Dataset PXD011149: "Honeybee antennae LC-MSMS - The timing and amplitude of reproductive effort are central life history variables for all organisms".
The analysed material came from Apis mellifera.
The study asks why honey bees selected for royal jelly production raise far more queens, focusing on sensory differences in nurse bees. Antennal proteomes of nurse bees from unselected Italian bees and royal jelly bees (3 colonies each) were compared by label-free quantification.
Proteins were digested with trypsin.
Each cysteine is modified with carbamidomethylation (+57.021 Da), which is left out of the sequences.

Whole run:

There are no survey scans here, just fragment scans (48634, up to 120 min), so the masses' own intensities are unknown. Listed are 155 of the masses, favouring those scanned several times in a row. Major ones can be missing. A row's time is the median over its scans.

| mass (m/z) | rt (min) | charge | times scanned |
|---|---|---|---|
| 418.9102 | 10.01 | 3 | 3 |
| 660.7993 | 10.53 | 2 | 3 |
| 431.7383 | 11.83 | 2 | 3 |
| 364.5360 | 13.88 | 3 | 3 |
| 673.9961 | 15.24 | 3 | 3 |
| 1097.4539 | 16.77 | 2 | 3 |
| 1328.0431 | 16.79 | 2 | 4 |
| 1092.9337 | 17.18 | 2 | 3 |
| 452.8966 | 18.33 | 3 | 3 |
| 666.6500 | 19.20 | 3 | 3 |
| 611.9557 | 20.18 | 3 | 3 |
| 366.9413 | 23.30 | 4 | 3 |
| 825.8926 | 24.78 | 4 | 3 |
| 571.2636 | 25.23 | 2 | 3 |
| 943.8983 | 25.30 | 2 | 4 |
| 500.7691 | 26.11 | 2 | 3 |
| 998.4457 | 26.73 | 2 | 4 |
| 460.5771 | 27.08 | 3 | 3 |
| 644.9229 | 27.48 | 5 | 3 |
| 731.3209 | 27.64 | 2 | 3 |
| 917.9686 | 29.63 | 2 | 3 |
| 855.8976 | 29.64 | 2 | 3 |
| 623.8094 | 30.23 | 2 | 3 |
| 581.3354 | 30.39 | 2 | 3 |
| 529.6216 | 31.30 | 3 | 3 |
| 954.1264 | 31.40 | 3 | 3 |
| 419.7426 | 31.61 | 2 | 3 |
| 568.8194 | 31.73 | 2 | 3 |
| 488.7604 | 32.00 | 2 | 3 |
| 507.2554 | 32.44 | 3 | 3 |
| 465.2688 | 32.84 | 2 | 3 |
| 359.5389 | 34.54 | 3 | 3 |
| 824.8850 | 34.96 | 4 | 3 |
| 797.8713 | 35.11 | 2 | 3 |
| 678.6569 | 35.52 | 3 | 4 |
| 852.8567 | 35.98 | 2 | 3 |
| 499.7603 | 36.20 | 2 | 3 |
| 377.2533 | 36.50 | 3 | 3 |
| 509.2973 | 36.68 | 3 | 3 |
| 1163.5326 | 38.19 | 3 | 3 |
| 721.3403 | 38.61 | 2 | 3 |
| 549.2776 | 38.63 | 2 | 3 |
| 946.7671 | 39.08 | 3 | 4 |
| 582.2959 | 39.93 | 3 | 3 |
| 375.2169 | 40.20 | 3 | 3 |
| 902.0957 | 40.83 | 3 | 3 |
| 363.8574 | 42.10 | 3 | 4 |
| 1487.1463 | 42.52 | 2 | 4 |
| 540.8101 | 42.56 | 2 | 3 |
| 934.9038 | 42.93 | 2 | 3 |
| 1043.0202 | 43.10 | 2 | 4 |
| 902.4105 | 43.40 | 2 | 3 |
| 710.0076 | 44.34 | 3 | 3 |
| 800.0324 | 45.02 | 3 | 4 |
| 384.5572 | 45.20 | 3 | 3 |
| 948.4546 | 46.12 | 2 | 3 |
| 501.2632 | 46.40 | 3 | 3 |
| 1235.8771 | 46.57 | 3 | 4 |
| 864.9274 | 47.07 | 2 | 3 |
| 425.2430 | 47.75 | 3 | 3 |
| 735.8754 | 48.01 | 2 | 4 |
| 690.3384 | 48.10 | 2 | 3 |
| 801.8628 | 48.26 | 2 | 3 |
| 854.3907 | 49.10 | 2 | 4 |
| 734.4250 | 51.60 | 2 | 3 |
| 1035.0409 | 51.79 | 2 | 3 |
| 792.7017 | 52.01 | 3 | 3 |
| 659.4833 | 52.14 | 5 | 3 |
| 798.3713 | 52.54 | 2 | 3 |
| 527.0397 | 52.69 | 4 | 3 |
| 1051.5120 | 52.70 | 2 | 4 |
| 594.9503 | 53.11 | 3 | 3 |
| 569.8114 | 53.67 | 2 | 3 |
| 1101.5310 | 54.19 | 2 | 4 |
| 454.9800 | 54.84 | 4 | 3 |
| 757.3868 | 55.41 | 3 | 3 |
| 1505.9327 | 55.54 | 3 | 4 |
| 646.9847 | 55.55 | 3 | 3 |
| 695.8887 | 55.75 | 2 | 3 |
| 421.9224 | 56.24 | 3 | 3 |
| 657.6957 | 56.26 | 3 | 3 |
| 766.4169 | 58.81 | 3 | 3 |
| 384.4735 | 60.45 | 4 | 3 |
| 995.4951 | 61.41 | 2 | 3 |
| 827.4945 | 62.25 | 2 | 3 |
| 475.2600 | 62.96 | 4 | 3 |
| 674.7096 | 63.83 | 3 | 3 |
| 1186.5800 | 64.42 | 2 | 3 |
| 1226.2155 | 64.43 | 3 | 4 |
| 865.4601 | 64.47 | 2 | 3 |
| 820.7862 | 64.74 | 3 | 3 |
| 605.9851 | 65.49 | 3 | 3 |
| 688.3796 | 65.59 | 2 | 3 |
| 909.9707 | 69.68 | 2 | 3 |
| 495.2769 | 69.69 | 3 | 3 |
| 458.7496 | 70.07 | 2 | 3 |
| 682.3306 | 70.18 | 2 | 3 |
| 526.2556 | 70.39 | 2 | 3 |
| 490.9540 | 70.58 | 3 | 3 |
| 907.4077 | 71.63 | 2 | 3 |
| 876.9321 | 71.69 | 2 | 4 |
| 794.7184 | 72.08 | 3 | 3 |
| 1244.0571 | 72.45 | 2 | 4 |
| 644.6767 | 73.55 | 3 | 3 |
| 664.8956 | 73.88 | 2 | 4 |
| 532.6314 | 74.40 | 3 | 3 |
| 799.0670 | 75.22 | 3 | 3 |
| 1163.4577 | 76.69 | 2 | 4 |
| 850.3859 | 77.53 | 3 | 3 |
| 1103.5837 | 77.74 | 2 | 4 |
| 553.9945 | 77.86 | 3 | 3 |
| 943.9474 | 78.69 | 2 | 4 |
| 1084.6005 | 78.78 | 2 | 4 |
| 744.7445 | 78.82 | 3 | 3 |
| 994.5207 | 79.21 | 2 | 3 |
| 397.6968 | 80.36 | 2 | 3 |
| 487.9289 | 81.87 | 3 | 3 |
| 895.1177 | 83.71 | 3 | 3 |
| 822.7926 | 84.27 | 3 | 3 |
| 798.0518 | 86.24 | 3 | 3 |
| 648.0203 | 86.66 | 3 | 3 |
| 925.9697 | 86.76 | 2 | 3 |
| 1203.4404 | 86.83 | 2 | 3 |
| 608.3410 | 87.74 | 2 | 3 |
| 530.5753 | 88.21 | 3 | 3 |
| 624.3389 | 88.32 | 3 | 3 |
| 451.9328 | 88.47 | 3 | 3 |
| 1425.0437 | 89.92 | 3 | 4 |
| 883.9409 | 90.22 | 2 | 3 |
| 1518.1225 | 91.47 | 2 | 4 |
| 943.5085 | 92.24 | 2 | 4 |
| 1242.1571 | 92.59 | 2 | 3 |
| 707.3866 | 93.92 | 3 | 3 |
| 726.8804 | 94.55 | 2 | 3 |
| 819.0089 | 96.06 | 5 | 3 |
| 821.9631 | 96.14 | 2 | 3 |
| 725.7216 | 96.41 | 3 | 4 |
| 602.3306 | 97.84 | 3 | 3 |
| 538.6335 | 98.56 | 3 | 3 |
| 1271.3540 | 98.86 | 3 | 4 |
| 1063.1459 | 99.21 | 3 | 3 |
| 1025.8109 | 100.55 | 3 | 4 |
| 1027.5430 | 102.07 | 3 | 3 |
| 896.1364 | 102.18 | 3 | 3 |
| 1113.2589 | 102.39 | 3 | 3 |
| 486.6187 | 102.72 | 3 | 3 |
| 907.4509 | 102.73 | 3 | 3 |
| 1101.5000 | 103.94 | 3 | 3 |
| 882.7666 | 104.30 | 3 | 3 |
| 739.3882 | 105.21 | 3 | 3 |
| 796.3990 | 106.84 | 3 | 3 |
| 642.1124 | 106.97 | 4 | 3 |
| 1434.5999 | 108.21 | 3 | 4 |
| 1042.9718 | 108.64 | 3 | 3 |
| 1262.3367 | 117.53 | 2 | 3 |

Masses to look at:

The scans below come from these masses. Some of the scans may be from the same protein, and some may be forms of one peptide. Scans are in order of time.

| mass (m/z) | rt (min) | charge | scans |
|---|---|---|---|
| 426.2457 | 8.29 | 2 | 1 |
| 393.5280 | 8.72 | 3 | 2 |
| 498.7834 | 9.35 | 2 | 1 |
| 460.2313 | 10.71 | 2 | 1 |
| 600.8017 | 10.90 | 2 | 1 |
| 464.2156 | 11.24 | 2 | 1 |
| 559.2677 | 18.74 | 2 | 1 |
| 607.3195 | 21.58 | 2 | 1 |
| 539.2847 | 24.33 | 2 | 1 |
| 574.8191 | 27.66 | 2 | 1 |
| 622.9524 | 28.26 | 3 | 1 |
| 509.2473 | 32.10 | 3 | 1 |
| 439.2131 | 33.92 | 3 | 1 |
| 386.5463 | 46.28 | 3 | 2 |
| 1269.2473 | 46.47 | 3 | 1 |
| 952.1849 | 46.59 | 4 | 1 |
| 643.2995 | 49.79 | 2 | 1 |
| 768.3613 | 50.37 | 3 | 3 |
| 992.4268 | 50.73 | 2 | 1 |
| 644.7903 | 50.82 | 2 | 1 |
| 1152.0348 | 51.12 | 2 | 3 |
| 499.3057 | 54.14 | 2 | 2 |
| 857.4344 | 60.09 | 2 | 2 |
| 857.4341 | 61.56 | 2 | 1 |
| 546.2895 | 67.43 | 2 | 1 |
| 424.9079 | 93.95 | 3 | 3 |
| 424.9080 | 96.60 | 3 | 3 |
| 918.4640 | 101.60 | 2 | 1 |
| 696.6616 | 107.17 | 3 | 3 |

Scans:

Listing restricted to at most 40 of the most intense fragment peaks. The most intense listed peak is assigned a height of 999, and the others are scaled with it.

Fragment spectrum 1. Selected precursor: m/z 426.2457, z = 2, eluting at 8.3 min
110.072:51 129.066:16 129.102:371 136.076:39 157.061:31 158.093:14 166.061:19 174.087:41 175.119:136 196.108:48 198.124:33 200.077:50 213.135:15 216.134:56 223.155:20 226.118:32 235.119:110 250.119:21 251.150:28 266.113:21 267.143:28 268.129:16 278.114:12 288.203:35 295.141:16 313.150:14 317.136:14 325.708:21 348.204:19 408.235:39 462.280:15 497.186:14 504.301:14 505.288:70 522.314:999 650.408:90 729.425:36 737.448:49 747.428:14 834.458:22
Likeliest peptide: NSKPHIR, 99%
From: Endoplasmic reticulum chaperone BIP (Hsc70-3, A0A7M6URI6)
Marked peaks: 175.119 y1 | 288.203 y2 | 522.314 y4 | 650.408 y5 | 325.708 y5++ | 737.448 y6 | 158.093 y1-NH3 | 408.235 y3-NH3 | 504.301 y4-H2O | 505.288 y4-NH3 | 313.150 b3-NH3 | 174.087 a2 | 198.124 int. SK-H2O | 216.134 int. SK | 223.155 int. HI-CO | 235.119 int. PH | 251.150 int. HI | 348.204 int. PHI | 110.072 imm. H

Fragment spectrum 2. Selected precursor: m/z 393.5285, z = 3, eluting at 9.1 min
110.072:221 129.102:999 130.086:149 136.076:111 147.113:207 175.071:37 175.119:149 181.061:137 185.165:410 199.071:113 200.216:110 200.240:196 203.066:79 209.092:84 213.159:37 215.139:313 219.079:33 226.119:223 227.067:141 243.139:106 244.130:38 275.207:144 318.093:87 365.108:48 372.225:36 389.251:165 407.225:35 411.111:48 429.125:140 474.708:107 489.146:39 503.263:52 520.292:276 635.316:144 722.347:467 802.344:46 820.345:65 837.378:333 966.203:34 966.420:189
Likeliest peptide: VLEDSDMNKK, 99%
From: Endoplasmic reticulum chaperone BIP (Hsc70-3, A0A7M6URI6)
Marked peaks: 147.113 y1 | 275.207 y2 | 389.251 y3 | 520.292 y4 | 635.316 y5 | 722.347 y6 | 837.378 y7 | 966.420 y8 | 213.159 b2 | 129.102 y1-H2O | 130.086 y1-NH3 | 372.225 y3-NH3 | 503.263 y4-NH3 | 820.345 y7-NH3 | 474.708 y8-H2O++ | 185.165 a2 | 175.071 int. DS-CO | 203.066 int. DS | 318.093 int. DSD

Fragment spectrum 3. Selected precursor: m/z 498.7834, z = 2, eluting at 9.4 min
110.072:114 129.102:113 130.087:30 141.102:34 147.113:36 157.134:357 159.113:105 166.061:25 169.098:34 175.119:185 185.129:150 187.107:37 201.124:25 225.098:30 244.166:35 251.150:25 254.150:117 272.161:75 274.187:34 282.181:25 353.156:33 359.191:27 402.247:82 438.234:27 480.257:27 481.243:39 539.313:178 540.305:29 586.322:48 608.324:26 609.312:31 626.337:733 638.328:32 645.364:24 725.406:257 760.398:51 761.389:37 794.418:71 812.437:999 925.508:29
Likeliest peptide: ALSVSHQVR, 99%
From: Endoplasmic reticulum chaperone BIP (Hsc70-3, A0A7M6URI6)
Marked peaks: 175.119 y1 | 274.187 y2 | 402.247 y3 | 626.337 y5 | 725.406 y6 | 812.437 y7 | 185.129 b2 | 272.161 b3 | 608.324 y5-H2O | 609.312 y5-NH3 | 254.150 b3-H2O | 157.134 a2 | 244.166 a3 | 159.113 int. SV-CO | 169.098 int. SV-H2O | 187.107 int. SV | 201.124 int. LS | 225.098 int. SH | 353.156 int. SHQ | 110.072 imm. H

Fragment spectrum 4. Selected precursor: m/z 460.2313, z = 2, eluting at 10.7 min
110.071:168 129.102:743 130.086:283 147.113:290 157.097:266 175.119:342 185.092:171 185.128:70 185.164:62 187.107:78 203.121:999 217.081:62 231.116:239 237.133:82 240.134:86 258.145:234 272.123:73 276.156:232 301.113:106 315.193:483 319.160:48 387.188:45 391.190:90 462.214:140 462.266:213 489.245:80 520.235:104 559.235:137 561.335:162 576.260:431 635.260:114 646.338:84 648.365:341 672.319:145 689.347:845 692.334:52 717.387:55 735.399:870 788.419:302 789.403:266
Likeliest peptide: MVINGEEK, 99%
From: Endoplasmic reticulum chaperone BIP (Hsc70-3, A0A7M6URI6)
Marked peaks: 147.113 y1 | 276.156 y2 | 462.214 y4 | 576.260 y5 | 689.347 y6 | 788.419 y7 | 231.116 b2 | 129.102 y1-H2O | 130.086 y1-NH3 | 258.145 y2-H2O | 387.188 y3-H2O | 559.235 y5-NH3 | 672.319 y6-NH3 | 203.121 a2 | 301.113 int. NGE

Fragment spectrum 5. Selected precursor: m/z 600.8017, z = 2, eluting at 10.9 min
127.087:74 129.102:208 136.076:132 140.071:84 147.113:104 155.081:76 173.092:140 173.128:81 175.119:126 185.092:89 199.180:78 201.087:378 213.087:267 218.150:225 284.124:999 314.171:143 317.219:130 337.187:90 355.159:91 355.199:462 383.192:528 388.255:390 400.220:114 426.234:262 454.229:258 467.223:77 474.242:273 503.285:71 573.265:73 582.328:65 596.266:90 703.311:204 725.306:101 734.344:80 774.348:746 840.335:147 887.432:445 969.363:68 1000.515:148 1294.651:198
Likeliest peptide: AEIIANDQGNR, 99%
From: Endoplasmic reticulum chaperone BIP (Hsc70-3, A0A7M6URI6)
Marked peaks: 175.119 y1 | 474.242 y4 | 703.311 y6 | 774.348 y7 | 887.432 y8 | 1000.515 y9 | 201.087 b2 | 314.171 b3 | 173.092 a2

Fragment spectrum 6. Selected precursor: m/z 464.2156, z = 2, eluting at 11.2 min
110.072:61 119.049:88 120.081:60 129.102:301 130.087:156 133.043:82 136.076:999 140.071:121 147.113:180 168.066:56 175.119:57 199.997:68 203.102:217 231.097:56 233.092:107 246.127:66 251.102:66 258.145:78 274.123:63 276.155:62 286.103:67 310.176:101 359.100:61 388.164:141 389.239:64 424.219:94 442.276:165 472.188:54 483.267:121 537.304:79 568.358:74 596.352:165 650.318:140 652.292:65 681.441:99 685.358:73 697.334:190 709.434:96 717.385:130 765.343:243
Likeliest peptide: TECLNYK, 99%
From: Proteasome subunit alpha type (552654, A0A7M7IKN3)
Marked peaks: 147.113 y1 | 310.176 y2 | 424.219 y3 | 537.304 y4 | 697.334 y5 | 231.097 b2 | 129.102 y1-H2O | 130.087 y1-NH3 | 203.102 a2 | 246.127 int. CL-CO | 274.123 int. CL | 388.164 int. CLN | 133.043 imm. C(cam) | 136.076 imm. Y

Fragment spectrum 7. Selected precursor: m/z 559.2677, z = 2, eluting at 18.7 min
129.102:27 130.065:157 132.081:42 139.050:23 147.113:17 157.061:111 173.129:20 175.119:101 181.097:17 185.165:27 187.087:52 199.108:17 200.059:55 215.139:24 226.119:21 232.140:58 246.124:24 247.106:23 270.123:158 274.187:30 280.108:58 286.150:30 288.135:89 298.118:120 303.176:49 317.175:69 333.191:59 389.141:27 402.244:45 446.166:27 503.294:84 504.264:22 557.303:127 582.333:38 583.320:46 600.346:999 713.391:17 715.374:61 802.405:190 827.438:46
Likeliest peptide: EWSDPTVQR, 99%
From: Endoplasmic reticulum chaperone BIP (Hsc70-3, A0A7M6URI6)
Marked peaks: 175.119 y1 | 303.176 y2 | 402.244 y3 | 503.294 y4 | 600.346 y5 | 715.374 y6 | 802.405 y7 | 286.150 y2-NH3 | 582.333 y5-H2O | 583.320 y5-NH3 | 298.118 b2-H2O | 288.135 a2 | 181.097 int. PT-H2O | 199.108 int. PT

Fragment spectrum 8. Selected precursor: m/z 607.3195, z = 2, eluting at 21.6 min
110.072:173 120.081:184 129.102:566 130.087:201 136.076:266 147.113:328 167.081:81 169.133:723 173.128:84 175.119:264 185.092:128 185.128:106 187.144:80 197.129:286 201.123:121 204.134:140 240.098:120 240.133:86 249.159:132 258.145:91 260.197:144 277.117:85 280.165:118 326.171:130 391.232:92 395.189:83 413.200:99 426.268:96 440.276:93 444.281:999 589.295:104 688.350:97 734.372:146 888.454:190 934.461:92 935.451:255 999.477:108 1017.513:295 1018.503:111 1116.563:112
Likeliest peptide: PVESIEDPSIK, 99%
From: Transmembrane protein 199 (411335, A0A7M7LMR5)
Marked peaks: 147.113 y1 | 260.197 y2 | 444.281 y4 | 688.350 y6 | 888.454 y8 | 1017.513 y9 | 1116.563 y10 | 197.129 b2 | 326.171 b3 | 413.200 b4 | 129.102 y1-H2O | 130.087 y1-NH3 | 426.268 y4-H2O | 395.189 b4-H2O | 169.133 a2 | 167.081 int. PS-H2O | 173.128 int. SI-CO | 185.092 int. PS | 201.123 int. SI

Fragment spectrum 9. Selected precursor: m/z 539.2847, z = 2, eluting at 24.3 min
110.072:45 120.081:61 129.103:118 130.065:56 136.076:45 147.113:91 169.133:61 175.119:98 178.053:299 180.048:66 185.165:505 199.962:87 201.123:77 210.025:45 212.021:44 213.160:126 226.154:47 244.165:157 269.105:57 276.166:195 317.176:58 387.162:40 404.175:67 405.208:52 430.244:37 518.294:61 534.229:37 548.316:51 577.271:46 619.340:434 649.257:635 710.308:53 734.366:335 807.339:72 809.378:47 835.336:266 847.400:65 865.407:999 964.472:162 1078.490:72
Likeliest peptide: LVMDTIETR, 99%
From: Cytochrome P450 9e2 (410492, A0A7M7GTV9)
Marked peaks: 175.119 y1 | 276.166 y2 | 405.208 y3 | 518.294 y4 | 619.340 y5 | 734.366 y6 | 865.407 y7 | 964.472 y8 | 213.160 b2 | 847.400 y7-H2O | 185.165 a2
Likely also present: FDRDDWPK [z=2] - 147.113 y1 | 244.165 y2 | 430.244 y3 | 534.229 b4 | 649.257 b5 | 835.336 b6

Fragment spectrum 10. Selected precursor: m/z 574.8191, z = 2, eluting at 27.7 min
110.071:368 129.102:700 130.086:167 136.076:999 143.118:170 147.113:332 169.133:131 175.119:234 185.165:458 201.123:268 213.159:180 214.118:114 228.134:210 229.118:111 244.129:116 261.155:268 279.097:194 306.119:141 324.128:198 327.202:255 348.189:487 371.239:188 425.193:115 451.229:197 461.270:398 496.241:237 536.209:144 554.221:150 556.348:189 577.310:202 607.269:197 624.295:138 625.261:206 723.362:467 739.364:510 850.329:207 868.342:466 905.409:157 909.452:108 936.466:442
Likeliest peptide: VLNVVQAYDK, 99%
From: Acyl carrier protein (LOC102654169, A0A7M7IEF5)
Marked peaks: 147.113 y1 | 496.241 y4 | 624.295 y5 | 723.362 y6 | 936.466 y8 | 213.159 b2 | 327.202 b3 | 129.102 y1-H2O | 130.086 y1-NH3 | 244.129 y2-H2O | 607.269 y5-NH3 | 185.165 a2 | 136.076 imm. Y
Likely also present: GEHTEAEGGIYDISNK [z=3] - 261.155 y2 | 324.128 b3 | 348.189 y3 | 461.270 y4 | 554.221 b5 | 739.364 y6 | 868.342 b9

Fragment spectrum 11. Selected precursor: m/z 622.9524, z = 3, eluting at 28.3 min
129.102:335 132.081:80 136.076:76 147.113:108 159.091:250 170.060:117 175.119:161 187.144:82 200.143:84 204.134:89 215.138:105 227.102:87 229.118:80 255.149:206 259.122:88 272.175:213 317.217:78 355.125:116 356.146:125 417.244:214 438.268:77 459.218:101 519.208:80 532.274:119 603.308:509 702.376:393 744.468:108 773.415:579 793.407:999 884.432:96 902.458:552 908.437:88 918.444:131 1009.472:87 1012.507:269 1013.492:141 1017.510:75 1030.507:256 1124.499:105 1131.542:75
Likeliest peptide: WLEENADTDPEEYKK, 90%
From: Endoplasmic reticulum chaperone BIP (Hsc70-3, A0A7M6URI6)
Marked peaks: 147.113 y1 | 438.268 y3 | 793.407 y6 | 908.437 y7 | 1009.472 y8 | 1124.499 y9 | 129.102 y1-H2O | 272.175 a2 | 356.146 int. PEE | 519.208 int. PEEY | 136.076 imm. Y | 159.091 imm. W

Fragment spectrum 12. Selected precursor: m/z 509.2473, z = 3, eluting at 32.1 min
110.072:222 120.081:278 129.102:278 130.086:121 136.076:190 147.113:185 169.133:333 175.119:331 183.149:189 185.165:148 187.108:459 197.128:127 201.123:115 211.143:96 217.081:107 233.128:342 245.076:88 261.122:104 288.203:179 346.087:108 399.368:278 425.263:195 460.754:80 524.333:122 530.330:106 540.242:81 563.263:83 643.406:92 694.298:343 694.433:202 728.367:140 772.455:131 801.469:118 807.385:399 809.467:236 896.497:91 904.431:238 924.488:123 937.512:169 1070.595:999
Likeliest peptide: GSDDDVQDGLVHIR, 99%
From: Eukaryotic translation initiation factor eIF1 (LOC102654691, A0A7M7GT15)
Marked peaks: 175.119 y1 | 288.203 y2 | 425.263 y3 | 524.333 y4 | 694.433 y6 | 809.467 y7 | 937.512 y8 | 460.754 y8-NH3++ | 346.087 int. DDD | 110.072 imm. H

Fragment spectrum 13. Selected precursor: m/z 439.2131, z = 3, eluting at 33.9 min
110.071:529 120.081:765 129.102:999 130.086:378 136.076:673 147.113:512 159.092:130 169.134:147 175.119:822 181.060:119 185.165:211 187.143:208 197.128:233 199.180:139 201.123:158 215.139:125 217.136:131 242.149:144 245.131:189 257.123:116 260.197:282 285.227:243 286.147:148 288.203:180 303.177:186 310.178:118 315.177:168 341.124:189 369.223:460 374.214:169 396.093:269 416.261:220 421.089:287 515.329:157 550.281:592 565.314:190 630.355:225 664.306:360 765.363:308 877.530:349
Likeliest peptide: KCHMEDVIQR, 99%
From: Cytochrome P450 9e2 (410492, A0A7M7GTV9)
Marked peaks: 175.119 y1 | 303.177 y2 | 416.261 y3 | 515.329 y4 | 630.355 y5 | 286.147 y2-NH3 | 110.071 imm. H

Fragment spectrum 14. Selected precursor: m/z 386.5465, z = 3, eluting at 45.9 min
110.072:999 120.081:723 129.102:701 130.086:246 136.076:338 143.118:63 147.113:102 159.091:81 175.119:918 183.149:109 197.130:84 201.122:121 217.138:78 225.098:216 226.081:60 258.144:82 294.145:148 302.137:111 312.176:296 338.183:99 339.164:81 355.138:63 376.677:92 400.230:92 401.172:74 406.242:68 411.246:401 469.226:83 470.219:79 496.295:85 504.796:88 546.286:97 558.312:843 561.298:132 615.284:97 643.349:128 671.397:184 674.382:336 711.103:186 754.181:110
Likeliest peptide: QNLMIFVHR, 95%
From: Cytochrome P450 9e2 (410492, A0A7M7GTV9)
Marked peaks: 175.119 y1 | 312.176 y2 | 411.246 y3 | 558.312 y4 | 671.397 y5 | 225.098 b2-H2O | 226.081 b2-NH3 | 338.183 b3-H2O | 339.164 b3-NH3 | 469.226 b4-H2O | 110.072 imm. H | 120.081 imm. F

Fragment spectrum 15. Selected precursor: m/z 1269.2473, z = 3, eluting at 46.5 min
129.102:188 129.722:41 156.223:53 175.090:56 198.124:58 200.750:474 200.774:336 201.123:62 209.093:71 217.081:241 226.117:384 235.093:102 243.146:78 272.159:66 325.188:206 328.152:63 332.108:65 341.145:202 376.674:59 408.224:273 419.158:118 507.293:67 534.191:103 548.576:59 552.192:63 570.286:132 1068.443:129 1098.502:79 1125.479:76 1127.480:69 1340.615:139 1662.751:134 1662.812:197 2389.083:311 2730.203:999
Likeliest peptide: NKPTEPDVEDSKPPQPPSSEETPQDPQVTVAMDTD, 60% / something unlisted, 40%
From: Proteasome subunit alpha type (552654, A0A7M7IKN3), if the peptide is right
Marked peaks: 235.093 y2 | 552.192 y5 | 243.146 b2 | 570.286 b5 | 1340.615 b12 | 1662.812 b15 | 2730.203 b25 | 217.081 y2-H2O | 332.108 y3-H2O | 534.191 y5-H2O | 226.117 b2-NH3 | 201.123 int. VT | 272.159 int. TVA | 325.188 int. PQV | 328.152 int. PTE | 341.145 int. PQD | 419.158 int. AMDT

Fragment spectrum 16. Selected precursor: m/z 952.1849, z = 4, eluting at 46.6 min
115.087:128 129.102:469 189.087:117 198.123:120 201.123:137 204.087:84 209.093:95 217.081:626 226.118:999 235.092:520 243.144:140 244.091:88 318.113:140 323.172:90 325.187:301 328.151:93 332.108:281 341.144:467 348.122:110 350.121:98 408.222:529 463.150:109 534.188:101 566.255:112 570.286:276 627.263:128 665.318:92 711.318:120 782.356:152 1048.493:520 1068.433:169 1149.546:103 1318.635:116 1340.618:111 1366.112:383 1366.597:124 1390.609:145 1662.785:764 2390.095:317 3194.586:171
Likeliest peptide: NKPTEPDVEDSKPPQPPSSEETPQDPQVTVAMDTD, 60% / something unlisted, 40%
From: Proteasome subunit alpha type (552654, A0A7M7IKN3), if the peptide is right
Marked peaks: 235.092 y2 | 350.121 y3 | 243.144 b2 | 570.286 b5 | 782.356 b7 | 1340.618 b12 | 1662.785 b15 | 2390.095 b22 | 217.081 y2-H2O | 332.108 y3-H2O | 463.150 y4-H2O | 534.188 y5-H2O | 226.118 b2-NH3 | 323.172 b3-NH3 | 201.123 int. VT | 244.091 int. QD | 318.113 int. AMD | 325.187 int. PQV | 328.151 int. PTE | 341.144 int. PQD | 348.122 int. MDT | 566.255 int. PQDPQ | 627.263 int. PPSSEE

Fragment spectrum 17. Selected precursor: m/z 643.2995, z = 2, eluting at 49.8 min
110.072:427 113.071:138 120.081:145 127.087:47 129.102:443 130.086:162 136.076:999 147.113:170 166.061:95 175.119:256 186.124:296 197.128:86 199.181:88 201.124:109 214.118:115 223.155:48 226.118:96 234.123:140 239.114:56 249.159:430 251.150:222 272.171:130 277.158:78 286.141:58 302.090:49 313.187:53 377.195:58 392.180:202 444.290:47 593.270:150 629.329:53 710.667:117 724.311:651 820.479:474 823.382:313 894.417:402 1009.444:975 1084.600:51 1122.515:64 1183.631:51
Likeliest peptide: YLDAVMSEAMR, 99%
From: Cytochrome P450 9e2 (410492, A0A7M7GTV9)
Marked peaks: 175.119 y1 | 377.195 y3 | 593.270 y5 | 724.311 y6 | 823.382 y7 | 894.417 y8 | 1009.444 y9 | 1122.515 y10 | 277.158 b2 | 392.180 b3 | 249.159 a2 | 286.141 int. DAV | 136.076 imm. Y

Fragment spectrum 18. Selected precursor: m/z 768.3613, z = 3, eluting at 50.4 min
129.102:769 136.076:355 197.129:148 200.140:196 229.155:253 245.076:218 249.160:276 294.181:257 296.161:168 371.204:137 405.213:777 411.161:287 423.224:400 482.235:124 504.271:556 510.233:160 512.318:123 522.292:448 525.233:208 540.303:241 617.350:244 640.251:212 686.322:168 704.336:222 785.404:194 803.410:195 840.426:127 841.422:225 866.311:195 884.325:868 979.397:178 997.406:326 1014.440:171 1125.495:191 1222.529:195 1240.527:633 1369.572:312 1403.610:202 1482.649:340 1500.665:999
Likeliest peptide: LYQGAGGGVPPTGGDDEDLKDEL, 90%
From: Endoplasmic reticulum chaperone BIP (Hsc70-3, A0A7M6URI6)
Marked peaks: 504.271 y4 | 617.350 y5 | 1403.610 y13 | 1500.665 y14 | 405.213 b3 | 704.336 b8 | 803.410 b9 | 1482.649 y14-H2O | 686.322 b8-H2O | 785.404 b9-H2O | 249.160 a2 | 294.181 int. VPP | 296.161 int. PPT | 525.233 int. PPTGGD | 136.076 imm. Y

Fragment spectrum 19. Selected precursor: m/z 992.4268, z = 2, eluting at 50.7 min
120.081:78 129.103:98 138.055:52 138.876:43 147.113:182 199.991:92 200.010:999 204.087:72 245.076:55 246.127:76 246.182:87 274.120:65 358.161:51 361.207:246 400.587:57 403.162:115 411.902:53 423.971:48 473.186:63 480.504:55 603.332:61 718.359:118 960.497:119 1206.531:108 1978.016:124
Likeliest peptide: FGSENNEDMEIDEIDVK, 90%
From: Uncharacterized protein LOC102653894 (LOC102653894, A0A7M7GSR8)
Marked peaks: 147.113 y1 | 246.182 y2 | 361.207 y3 | 603.332 y5 | 718.359 y6 | 960.497 y8 | 129.103 y1-H2O | 274.120 b3-H2O | 403.162 b4-H2O | 358.161 int. EID | 473.186 int. DEID | 120.081 imm. F

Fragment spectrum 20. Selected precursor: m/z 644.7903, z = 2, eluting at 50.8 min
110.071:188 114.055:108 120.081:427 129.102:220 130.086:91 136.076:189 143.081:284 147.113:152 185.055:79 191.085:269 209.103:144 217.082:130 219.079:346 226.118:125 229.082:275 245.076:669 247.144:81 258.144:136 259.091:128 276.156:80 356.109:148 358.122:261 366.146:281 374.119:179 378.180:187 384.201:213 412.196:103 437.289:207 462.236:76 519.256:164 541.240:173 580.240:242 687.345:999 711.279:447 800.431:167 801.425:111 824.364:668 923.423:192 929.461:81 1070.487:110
Likeliest peptide: SMFVLMSDCAK, 99%
From: Cytochrome P450 9e2 (410492, A0A7M7GTV9)
Marked peaks: 147.113 y1 | 378.180 y3 | 580.240 y5 | 711.279 y6 | 824.364 y7 | 923.423 y8 | 1070.487 y9 | 219.079 b2 | 366.146 b3 | 129.102 y1-H2O | 130.086 y1-NH3 | 191.085 a2 | 120.081 imm. F

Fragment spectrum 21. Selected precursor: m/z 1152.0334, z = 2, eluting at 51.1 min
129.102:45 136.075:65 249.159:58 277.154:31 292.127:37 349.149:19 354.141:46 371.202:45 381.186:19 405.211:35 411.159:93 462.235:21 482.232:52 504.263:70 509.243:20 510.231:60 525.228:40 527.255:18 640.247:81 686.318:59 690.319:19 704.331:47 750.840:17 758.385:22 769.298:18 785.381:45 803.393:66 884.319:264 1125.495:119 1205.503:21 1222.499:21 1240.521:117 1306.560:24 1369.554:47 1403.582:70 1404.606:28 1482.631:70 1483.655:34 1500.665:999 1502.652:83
The same neutral mass as scan 18, in a different charge state. Recurring here: scan 18's b3, b8, b9, y4 and y14.
Likeliest peptide: LYQGAGGGVPPTGGDDEDLKDEL, 90%
From: Endoplasmic reticulum chaperone BIP (Hsc70-3, A0A7M6URI6)
Marked peaks: 504.263 y4 | 1205.503 y11 | 1306.560 y12 | 1500.665 y14 | 750.840 y14++ | 277.154 b2 | 405.211 b3 | 462.235 b4 | 704.331 b8 | 803.393 b9 | 1482.631 y14-H2O | 1483.655 y14-NH3 | 686.318 b8-H2O | 785.381 b9-H2O | 249.159 a2 | 292.127 int. YQ | 349.149 int. YQG | 525.228 int. PPTGGD | 136.075 imm. Y

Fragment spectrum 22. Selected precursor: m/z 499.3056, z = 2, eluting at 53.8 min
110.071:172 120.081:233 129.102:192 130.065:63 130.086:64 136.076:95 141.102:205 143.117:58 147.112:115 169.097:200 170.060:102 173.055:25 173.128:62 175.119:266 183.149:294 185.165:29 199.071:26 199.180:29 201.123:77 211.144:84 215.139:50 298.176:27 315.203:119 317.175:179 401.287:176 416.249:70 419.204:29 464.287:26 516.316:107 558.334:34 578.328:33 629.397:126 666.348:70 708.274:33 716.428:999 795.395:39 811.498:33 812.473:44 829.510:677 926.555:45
Likeliest peptide: APLSLDLIR, 99%
From: Acyl carrier protein (LOC102654169, A0A7M7IEF5)
Marked peaks: 175.119 y1 | 401.287 y3 | 516.316 y4 | 629.397 y5 | 315.203 y5++ | 716.428 y6 | 829.510 y7 | 926.555 y8 | 169.097 b2 | 811.498 y7-H2O | 464.287 b5-H2O | 141.102 a2 | 173.128 int. LS-CO | 183.149 int. PL-CO | 201.123 int. LS | 211.144 int. PL | 298.176 int. PLS

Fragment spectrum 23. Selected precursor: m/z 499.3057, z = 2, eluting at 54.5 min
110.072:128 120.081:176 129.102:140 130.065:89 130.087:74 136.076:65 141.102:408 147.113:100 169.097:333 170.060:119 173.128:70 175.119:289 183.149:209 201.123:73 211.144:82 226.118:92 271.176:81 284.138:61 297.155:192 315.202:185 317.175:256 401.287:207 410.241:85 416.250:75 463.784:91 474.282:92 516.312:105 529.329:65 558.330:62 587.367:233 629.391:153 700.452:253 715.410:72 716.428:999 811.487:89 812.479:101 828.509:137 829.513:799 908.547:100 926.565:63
Same precursor as scan 22. Shared peaks include scan 22's y1, y3, y4, y5, y5++, y6, y7 and y8.
Likeliest peptide: APLSLDLIR, 99%
From: Acyl carrier protein (LOC102654169, A0A7M7IEF5)
Marked peaks: 175.119 y1 | 401.287 y3 | 516.312 y4 | 629.391 y5 | 315.202 y5++ | 716.428 y6 | 829.513 y7 | 926.565 y8 | 463.784 y8++ | 169.097 b2 | 271.176 y2-NH3 | 812.479 y7-NH3 | 908.547 y8-H2O | 141.102 a2 | 173.128 int. LS-CO | 183.149 int. PL-CO | 201.123 int. LS | 211.144 int. PL

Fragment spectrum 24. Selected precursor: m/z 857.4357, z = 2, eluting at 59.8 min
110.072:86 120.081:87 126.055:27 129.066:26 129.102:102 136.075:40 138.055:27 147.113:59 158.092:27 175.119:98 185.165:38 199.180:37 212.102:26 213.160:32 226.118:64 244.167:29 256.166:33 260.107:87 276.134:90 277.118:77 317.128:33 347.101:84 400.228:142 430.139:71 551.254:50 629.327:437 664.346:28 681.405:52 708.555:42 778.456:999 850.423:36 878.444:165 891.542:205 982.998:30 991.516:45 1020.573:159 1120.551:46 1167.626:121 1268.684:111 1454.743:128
Likeliest peptide: VCGETFELPPALPGAR, 99%
From: Cytochrome P450 9e2 (410492, A0A7M7GTV9)
Marked peaks: 175.119 y1 | 400.228 y4 | 681.405 y7 | 778.456 y8 | 891.542 y9 | 1020.573 y10 | 260.107 b2 | 317.128 b3 | 158.092 y1-NH3 | 129.066 int. GA | 226.118 int. PGA | 277.118 int. FE | 347.101 int. CGE | 120.081 imm. F

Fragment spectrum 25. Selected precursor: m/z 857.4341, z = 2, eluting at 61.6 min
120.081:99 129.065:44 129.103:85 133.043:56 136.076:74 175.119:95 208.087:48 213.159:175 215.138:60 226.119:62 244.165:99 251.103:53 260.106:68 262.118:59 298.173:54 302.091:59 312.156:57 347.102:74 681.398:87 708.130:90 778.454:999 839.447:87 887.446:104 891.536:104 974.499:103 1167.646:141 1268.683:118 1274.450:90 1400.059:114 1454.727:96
The same precursor as scan 24, but 2 min later. The peaks in common include that scan's b2, y1, y7, y8 and y9.
Likeliest peptide: VCGETFELPPALPGAR, 90%
From: Cytochrome P450 9e2 (410492, A0A7M7GTV9)
Marked peaks: 175.119 y1 | 681.398 y7 | 778.454 y8 | 891.536 y9 | 1167.646 y11 | 1268.683 y12 | 260.106 b2 | 129.065 int. GA | 226.119 int. PGA | 347.102 int. CGE | 120.081 imm. F | 133.043 imm. C(cam)

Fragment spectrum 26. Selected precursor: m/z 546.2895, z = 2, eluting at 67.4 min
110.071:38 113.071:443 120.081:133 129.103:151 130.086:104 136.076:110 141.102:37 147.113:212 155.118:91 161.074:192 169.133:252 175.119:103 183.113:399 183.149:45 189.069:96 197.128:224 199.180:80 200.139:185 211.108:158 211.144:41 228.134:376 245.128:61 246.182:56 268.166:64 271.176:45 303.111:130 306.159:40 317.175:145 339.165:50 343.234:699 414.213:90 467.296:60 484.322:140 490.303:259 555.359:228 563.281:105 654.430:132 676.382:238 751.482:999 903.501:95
Likeliest peptide: GMNIWFPVK, 99%
From: Cytochrome P450 9e2 (410492, A0A7M7GTV9)
Marked peaks: 147.113 y1 | 246.182 y2 | 343.234 y3 | 490.303 y4 | 676.382 y5 | 903.501 y7 | 189.069 b2 | 303.111 b3 | 129.103 y1-H2O | 130.086 y1-NH3 | 161.074 a2 | 414.213 int. NIW | 120.081 imm. F

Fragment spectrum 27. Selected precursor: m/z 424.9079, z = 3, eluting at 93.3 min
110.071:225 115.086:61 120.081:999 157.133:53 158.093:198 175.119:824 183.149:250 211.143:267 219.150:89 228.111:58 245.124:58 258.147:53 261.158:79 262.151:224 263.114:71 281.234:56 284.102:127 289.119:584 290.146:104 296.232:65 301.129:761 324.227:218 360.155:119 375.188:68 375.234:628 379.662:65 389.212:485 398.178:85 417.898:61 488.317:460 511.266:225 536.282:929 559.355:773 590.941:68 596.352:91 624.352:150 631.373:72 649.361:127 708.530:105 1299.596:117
Likeliest peptide: YHPILLFVDR, 99%
From: Cytochrome P450 9e2 (410492, A0A7M7GTV9)
Marked peaks: 175.119 y1 | 290.146 y2 | 389.212 y3 | 536.282 y4 | 649.361 y5 | 301.129 b2 | 398.178 b3 | 511.266 b4 | 624.352 b5 | 158.093 y1-NH3 | 596.352 a5 | 183.149 int. PI-CO | 211.143 int. PI | 261.158 int. LF | 324.227 int. PIL | 110.071 imm. H | 120.081 imm. F

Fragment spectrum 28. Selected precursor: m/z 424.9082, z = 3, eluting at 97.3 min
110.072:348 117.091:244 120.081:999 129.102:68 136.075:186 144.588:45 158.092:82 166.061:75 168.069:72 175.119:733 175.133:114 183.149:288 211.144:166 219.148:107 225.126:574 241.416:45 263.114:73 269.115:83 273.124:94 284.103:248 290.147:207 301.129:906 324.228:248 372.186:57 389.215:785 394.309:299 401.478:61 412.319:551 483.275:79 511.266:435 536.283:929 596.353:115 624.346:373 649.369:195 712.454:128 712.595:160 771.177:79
The same precursor as scan 27, but 4 min later. Shared peaks include that scan's b2, b4, b5, y1, y2, y3, y4 and y5.
Likeliest peptide: YHPILLFVDR, 99%
From: Cytochrome P450 9e2 (410492, A0A7M7GTV9)
Marked peaks: 175.119 y1 | 290.147 y2 | 389.215 y3 | 536.283 y4 | 649.369 y5 | 301.129 b2 | 511.266 b4 | 624.346 b5 | 158.092 y1-NH3 | 372.186 y3-NH3 | 596.353 a5 | 183.149 int. PI-CO | 211.144 int. PI | 324.228 int. PIL | 110.072 imm. H | 120.081 imm. F | 136.075 imm. Y

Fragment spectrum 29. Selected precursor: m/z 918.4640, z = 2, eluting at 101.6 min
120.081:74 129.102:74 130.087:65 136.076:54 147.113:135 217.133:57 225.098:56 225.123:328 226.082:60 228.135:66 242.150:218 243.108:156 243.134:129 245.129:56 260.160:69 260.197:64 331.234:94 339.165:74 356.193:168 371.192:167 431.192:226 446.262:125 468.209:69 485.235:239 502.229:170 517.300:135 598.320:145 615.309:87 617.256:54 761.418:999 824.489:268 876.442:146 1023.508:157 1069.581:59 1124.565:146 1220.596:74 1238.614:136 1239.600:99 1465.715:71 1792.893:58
Likeliest peptide: [Acetyl]-SIQNLNTFDPFADAIK, 99%
From: Eukaryotic translation initiation factor eIF1 (LOC102654691, A0A7M7GT15)
Marked peaks: 147.113 y1 | 260.197 y2 | 331.234 y3 | 446.262 y4 | 517.300 y5 | 761.418 y7 | 876.442 y8 | 1023.508 y9 | 1124.565 y10 | 1238.614 y11 | 1465.715 y13 | 243.134 b2 | 371.192 b3 | 485.235 b4 | 598.320 b5 | 129.102 y1-H2O | 130.087 y1-NH3 | 1220.596 y11-H2O | 225.123 b2-H2O | 468.209 b4-NH3 | 217.133 int. PF-CO | 228.135 int. NL | 242.150 int. IQ | 243.108 int. QN | 245.129 int. PF | 356.193 int. IQN | 431.192 int. DPFA | 502.229 int. PFADA | 615.309 int. PFADAI | 120.081 imm. F

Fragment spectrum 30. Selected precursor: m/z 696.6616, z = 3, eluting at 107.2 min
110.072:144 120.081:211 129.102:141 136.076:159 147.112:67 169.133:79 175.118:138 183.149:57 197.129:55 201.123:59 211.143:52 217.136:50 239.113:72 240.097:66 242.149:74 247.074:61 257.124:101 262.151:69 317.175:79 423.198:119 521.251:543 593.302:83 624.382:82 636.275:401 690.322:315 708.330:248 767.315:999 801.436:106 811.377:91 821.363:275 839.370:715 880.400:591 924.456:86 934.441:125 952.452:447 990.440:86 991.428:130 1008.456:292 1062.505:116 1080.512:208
Likeliest peptide: EGVHGLDMLQQLMDMQSR, 99%
From: Cytochrome P450 9e2 (410492, A0A7M7GTV9)
Marked peaks: 175.118 y1 | 262.151 y2 | 521.251 y4 | 636.275 y5 | 767.315 y6 | 880.400 y7 | 1008.456 y8 | 423.198 b4 | 593.302 b6 | 708.330 b7 | 839.370 b8 | 952.452 b9 | 1080.512 b10 | 990.440 y8-H2O | 991.428 y8-NH3 | 690.322 b7-H2O | 821.363 b8-H2O | 934.441 b9-H2O | 1062.505 b10-H2O | 811.377 a8 | 924.456 a9 | 242.149 int. LQ | 247.074 int. DM | 257.124 int. QQ | 110.072 imm. H

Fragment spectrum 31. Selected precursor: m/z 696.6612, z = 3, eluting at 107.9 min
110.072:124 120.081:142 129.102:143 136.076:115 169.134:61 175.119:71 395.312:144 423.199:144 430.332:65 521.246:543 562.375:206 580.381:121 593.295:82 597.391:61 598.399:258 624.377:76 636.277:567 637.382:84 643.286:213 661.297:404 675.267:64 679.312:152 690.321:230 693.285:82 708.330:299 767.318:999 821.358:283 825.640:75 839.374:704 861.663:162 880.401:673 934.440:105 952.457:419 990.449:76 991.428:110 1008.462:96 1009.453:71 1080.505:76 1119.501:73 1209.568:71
The same precursor as scan 30. Recurring here: that scan's b9, b10, y1, y4, y5, y6, y7 and y8.
Likeliest peptide: EGVHGLDMLQQLMDMQSR, 99%
From: Cytochrome P450 9e2 (410492, A0A7M7GTV9)
Marked peaks: 175.119 y1 | 521.246 y4 | 636.277 y5 | 767.318 y6 | 880.401 y7 | 1008.462 y8 | 423.199 b4 | 708.330 b7 | 839.374 b8 | 952.457 b9 | 1080.505 b10 | 990.449 y8-H2O | 991.428 y8-NH3 | 1119.501 y9-NH3 | 690.321 b7-H2O | 821.358 b8-H2O | 934.440 b9-H2O | 110.072 imm. H

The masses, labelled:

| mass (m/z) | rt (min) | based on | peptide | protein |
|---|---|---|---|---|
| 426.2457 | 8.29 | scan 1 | NSKPHIR | Hsc70-3 |
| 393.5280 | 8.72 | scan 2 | VLEDSDMNKK | Hsc70-3 |
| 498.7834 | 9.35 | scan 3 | ALSVSHQVR | Hsc70-3 |
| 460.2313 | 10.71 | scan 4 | MVINGEEK | Hsc70-3 |
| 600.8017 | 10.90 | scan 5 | AEIIANDQGNR | Hsc70-3 |
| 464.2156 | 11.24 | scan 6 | TECLNYK | Proteasome subunit alpha type (A0A7M7IKN3) |
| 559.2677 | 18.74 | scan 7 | EWSDPTVQR | Hsc70-3 |
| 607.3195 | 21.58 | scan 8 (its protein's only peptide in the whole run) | PVESIEDPSIK | Transmembrane protein 199 (A0A7M7LMR5) (rests on one peptide) |
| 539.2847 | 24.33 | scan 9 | LVMDTIETR | Cytochrome P450 9e2 (A0A7M7GTV9) |
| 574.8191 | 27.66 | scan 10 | VLNVVQAYDK | Acyl carrier protein (A0A7M7IEF5) |
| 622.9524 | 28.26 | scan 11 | WLEENADTDPEEYKK | Hsc70-3 |
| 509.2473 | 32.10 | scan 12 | GSDDDVQDGLVHIR | Eukaryotic translation initiation factor eIF1 (A0A7M7GT15) |
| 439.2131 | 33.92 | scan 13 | KCHMEDVIQR | Cytochrome P450 9e2 (A0A7M7GTV9) |
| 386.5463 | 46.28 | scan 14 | QNLMIFVHR | Cytochrome P450 9e2 (A0A7M7GTV9) |
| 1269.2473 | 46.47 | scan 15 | NKPTEPDVEDSKPPQPPSSEETPQDPQVTVAMDTD (uncertain) | Proteasome subunit alpha type (A0A7M7IKN3), if the peptide is right |
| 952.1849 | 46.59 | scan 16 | NKPTEPDVEDSKPPQPPSSEETPQDPQVTVAMDTD (uncertain) | Proteasome subunit alpha type (A0A7M7IKN3), if the peptide is right |
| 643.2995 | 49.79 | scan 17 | YLDAVMSEAMR | Cytochrome P450 9e2 (A0A7M7GTV9) |
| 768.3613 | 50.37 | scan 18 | LYQGAGGGVPPTGGDDEDLKDEL | Hsc70-3 |
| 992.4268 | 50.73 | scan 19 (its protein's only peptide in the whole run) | FGSENNEDMEIDEIDVK | Uncharacterized protein LOC102653894 (A0A7M7GSR8) (rests on one peptide) |
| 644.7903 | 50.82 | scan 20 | SMFVLMSDCAK | Cytochrome P450 9e2 (A0A7M7GTV9) |
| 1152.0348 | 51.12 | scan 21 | LYQGAGGGVPPTGGDDEDLKDEL | Hsc70-3 |
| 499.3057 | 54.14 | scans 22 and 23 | APLSLDLIR | Acyl carrier protein (A0A7M7IEF5) |
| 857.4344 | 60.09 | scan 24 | VCGETFELPPALPGAR | Cytochrome P450 9e2 (A0A7M7GTV9) |
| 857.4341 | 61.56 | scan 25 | VCGETFELPPALPGAR | Cytochrome P450 9e2 (A0A7M7GTV9) |
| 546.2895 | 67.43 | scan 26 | GMNIWFPVK | Cytochrome P450 9e2 (A0A7M7GTV9) |
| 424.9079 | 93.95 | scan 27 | YHPILLFVDR | Cytochrome P450 9e2 (A0A7M7GTV9) |
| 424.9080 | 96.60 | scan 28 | YHPILLFVDR | Cytochrome P450 9e2 (A0A7M7GTV9) |
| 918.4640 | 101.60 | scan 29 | [Acetyl]-SIQNLNTFDPFADAIK | Eukaryotic translation initiation factor eIF1 (A0A7M7GT15) |
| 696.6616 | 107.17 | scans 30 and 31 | EGVHGLDMLQQLMDMQSR | Cytochrome P450 9e2 (A0A7M7GTV9) |

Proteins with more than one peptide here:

- Scans 1, 2, 3, 4, 5, 7, 11, 18 and 21: 8 peptides of Endoplasmic reticulum chaperone BIP (Hsc70-3, A0A7M6URI6). These scans cover residues 53-63, 105-113, 126-140, 300-308, 347-356, 606-620 and 636-658 of its 658 residues.
- Scans 9, 13, 14, 17, 20, 24, 25, 26, 27, 28, 30 and 31: 9 peptides of Cytochrome P450 9e2 (410492, A0A7M7GTV9). These scans cover residues 52-61, 146-156, 217-225, 250-258, 261-278, 356-392 and 399-407 of its 510 residues.
- Scans 10, 22 and 23: 2 peptides of Acyl carrier protein (LOC102654169, A0A7M7IEF5). These scans cover residues 75-84 and 104-112 of its 188 residues.
- Scans 12 and 29: 2 peptides of Eukaryotic translation initiation factor eIF1 (LOC102654691, A0A7M7GT15). These scans cover residues 2-31 of its 110 residues.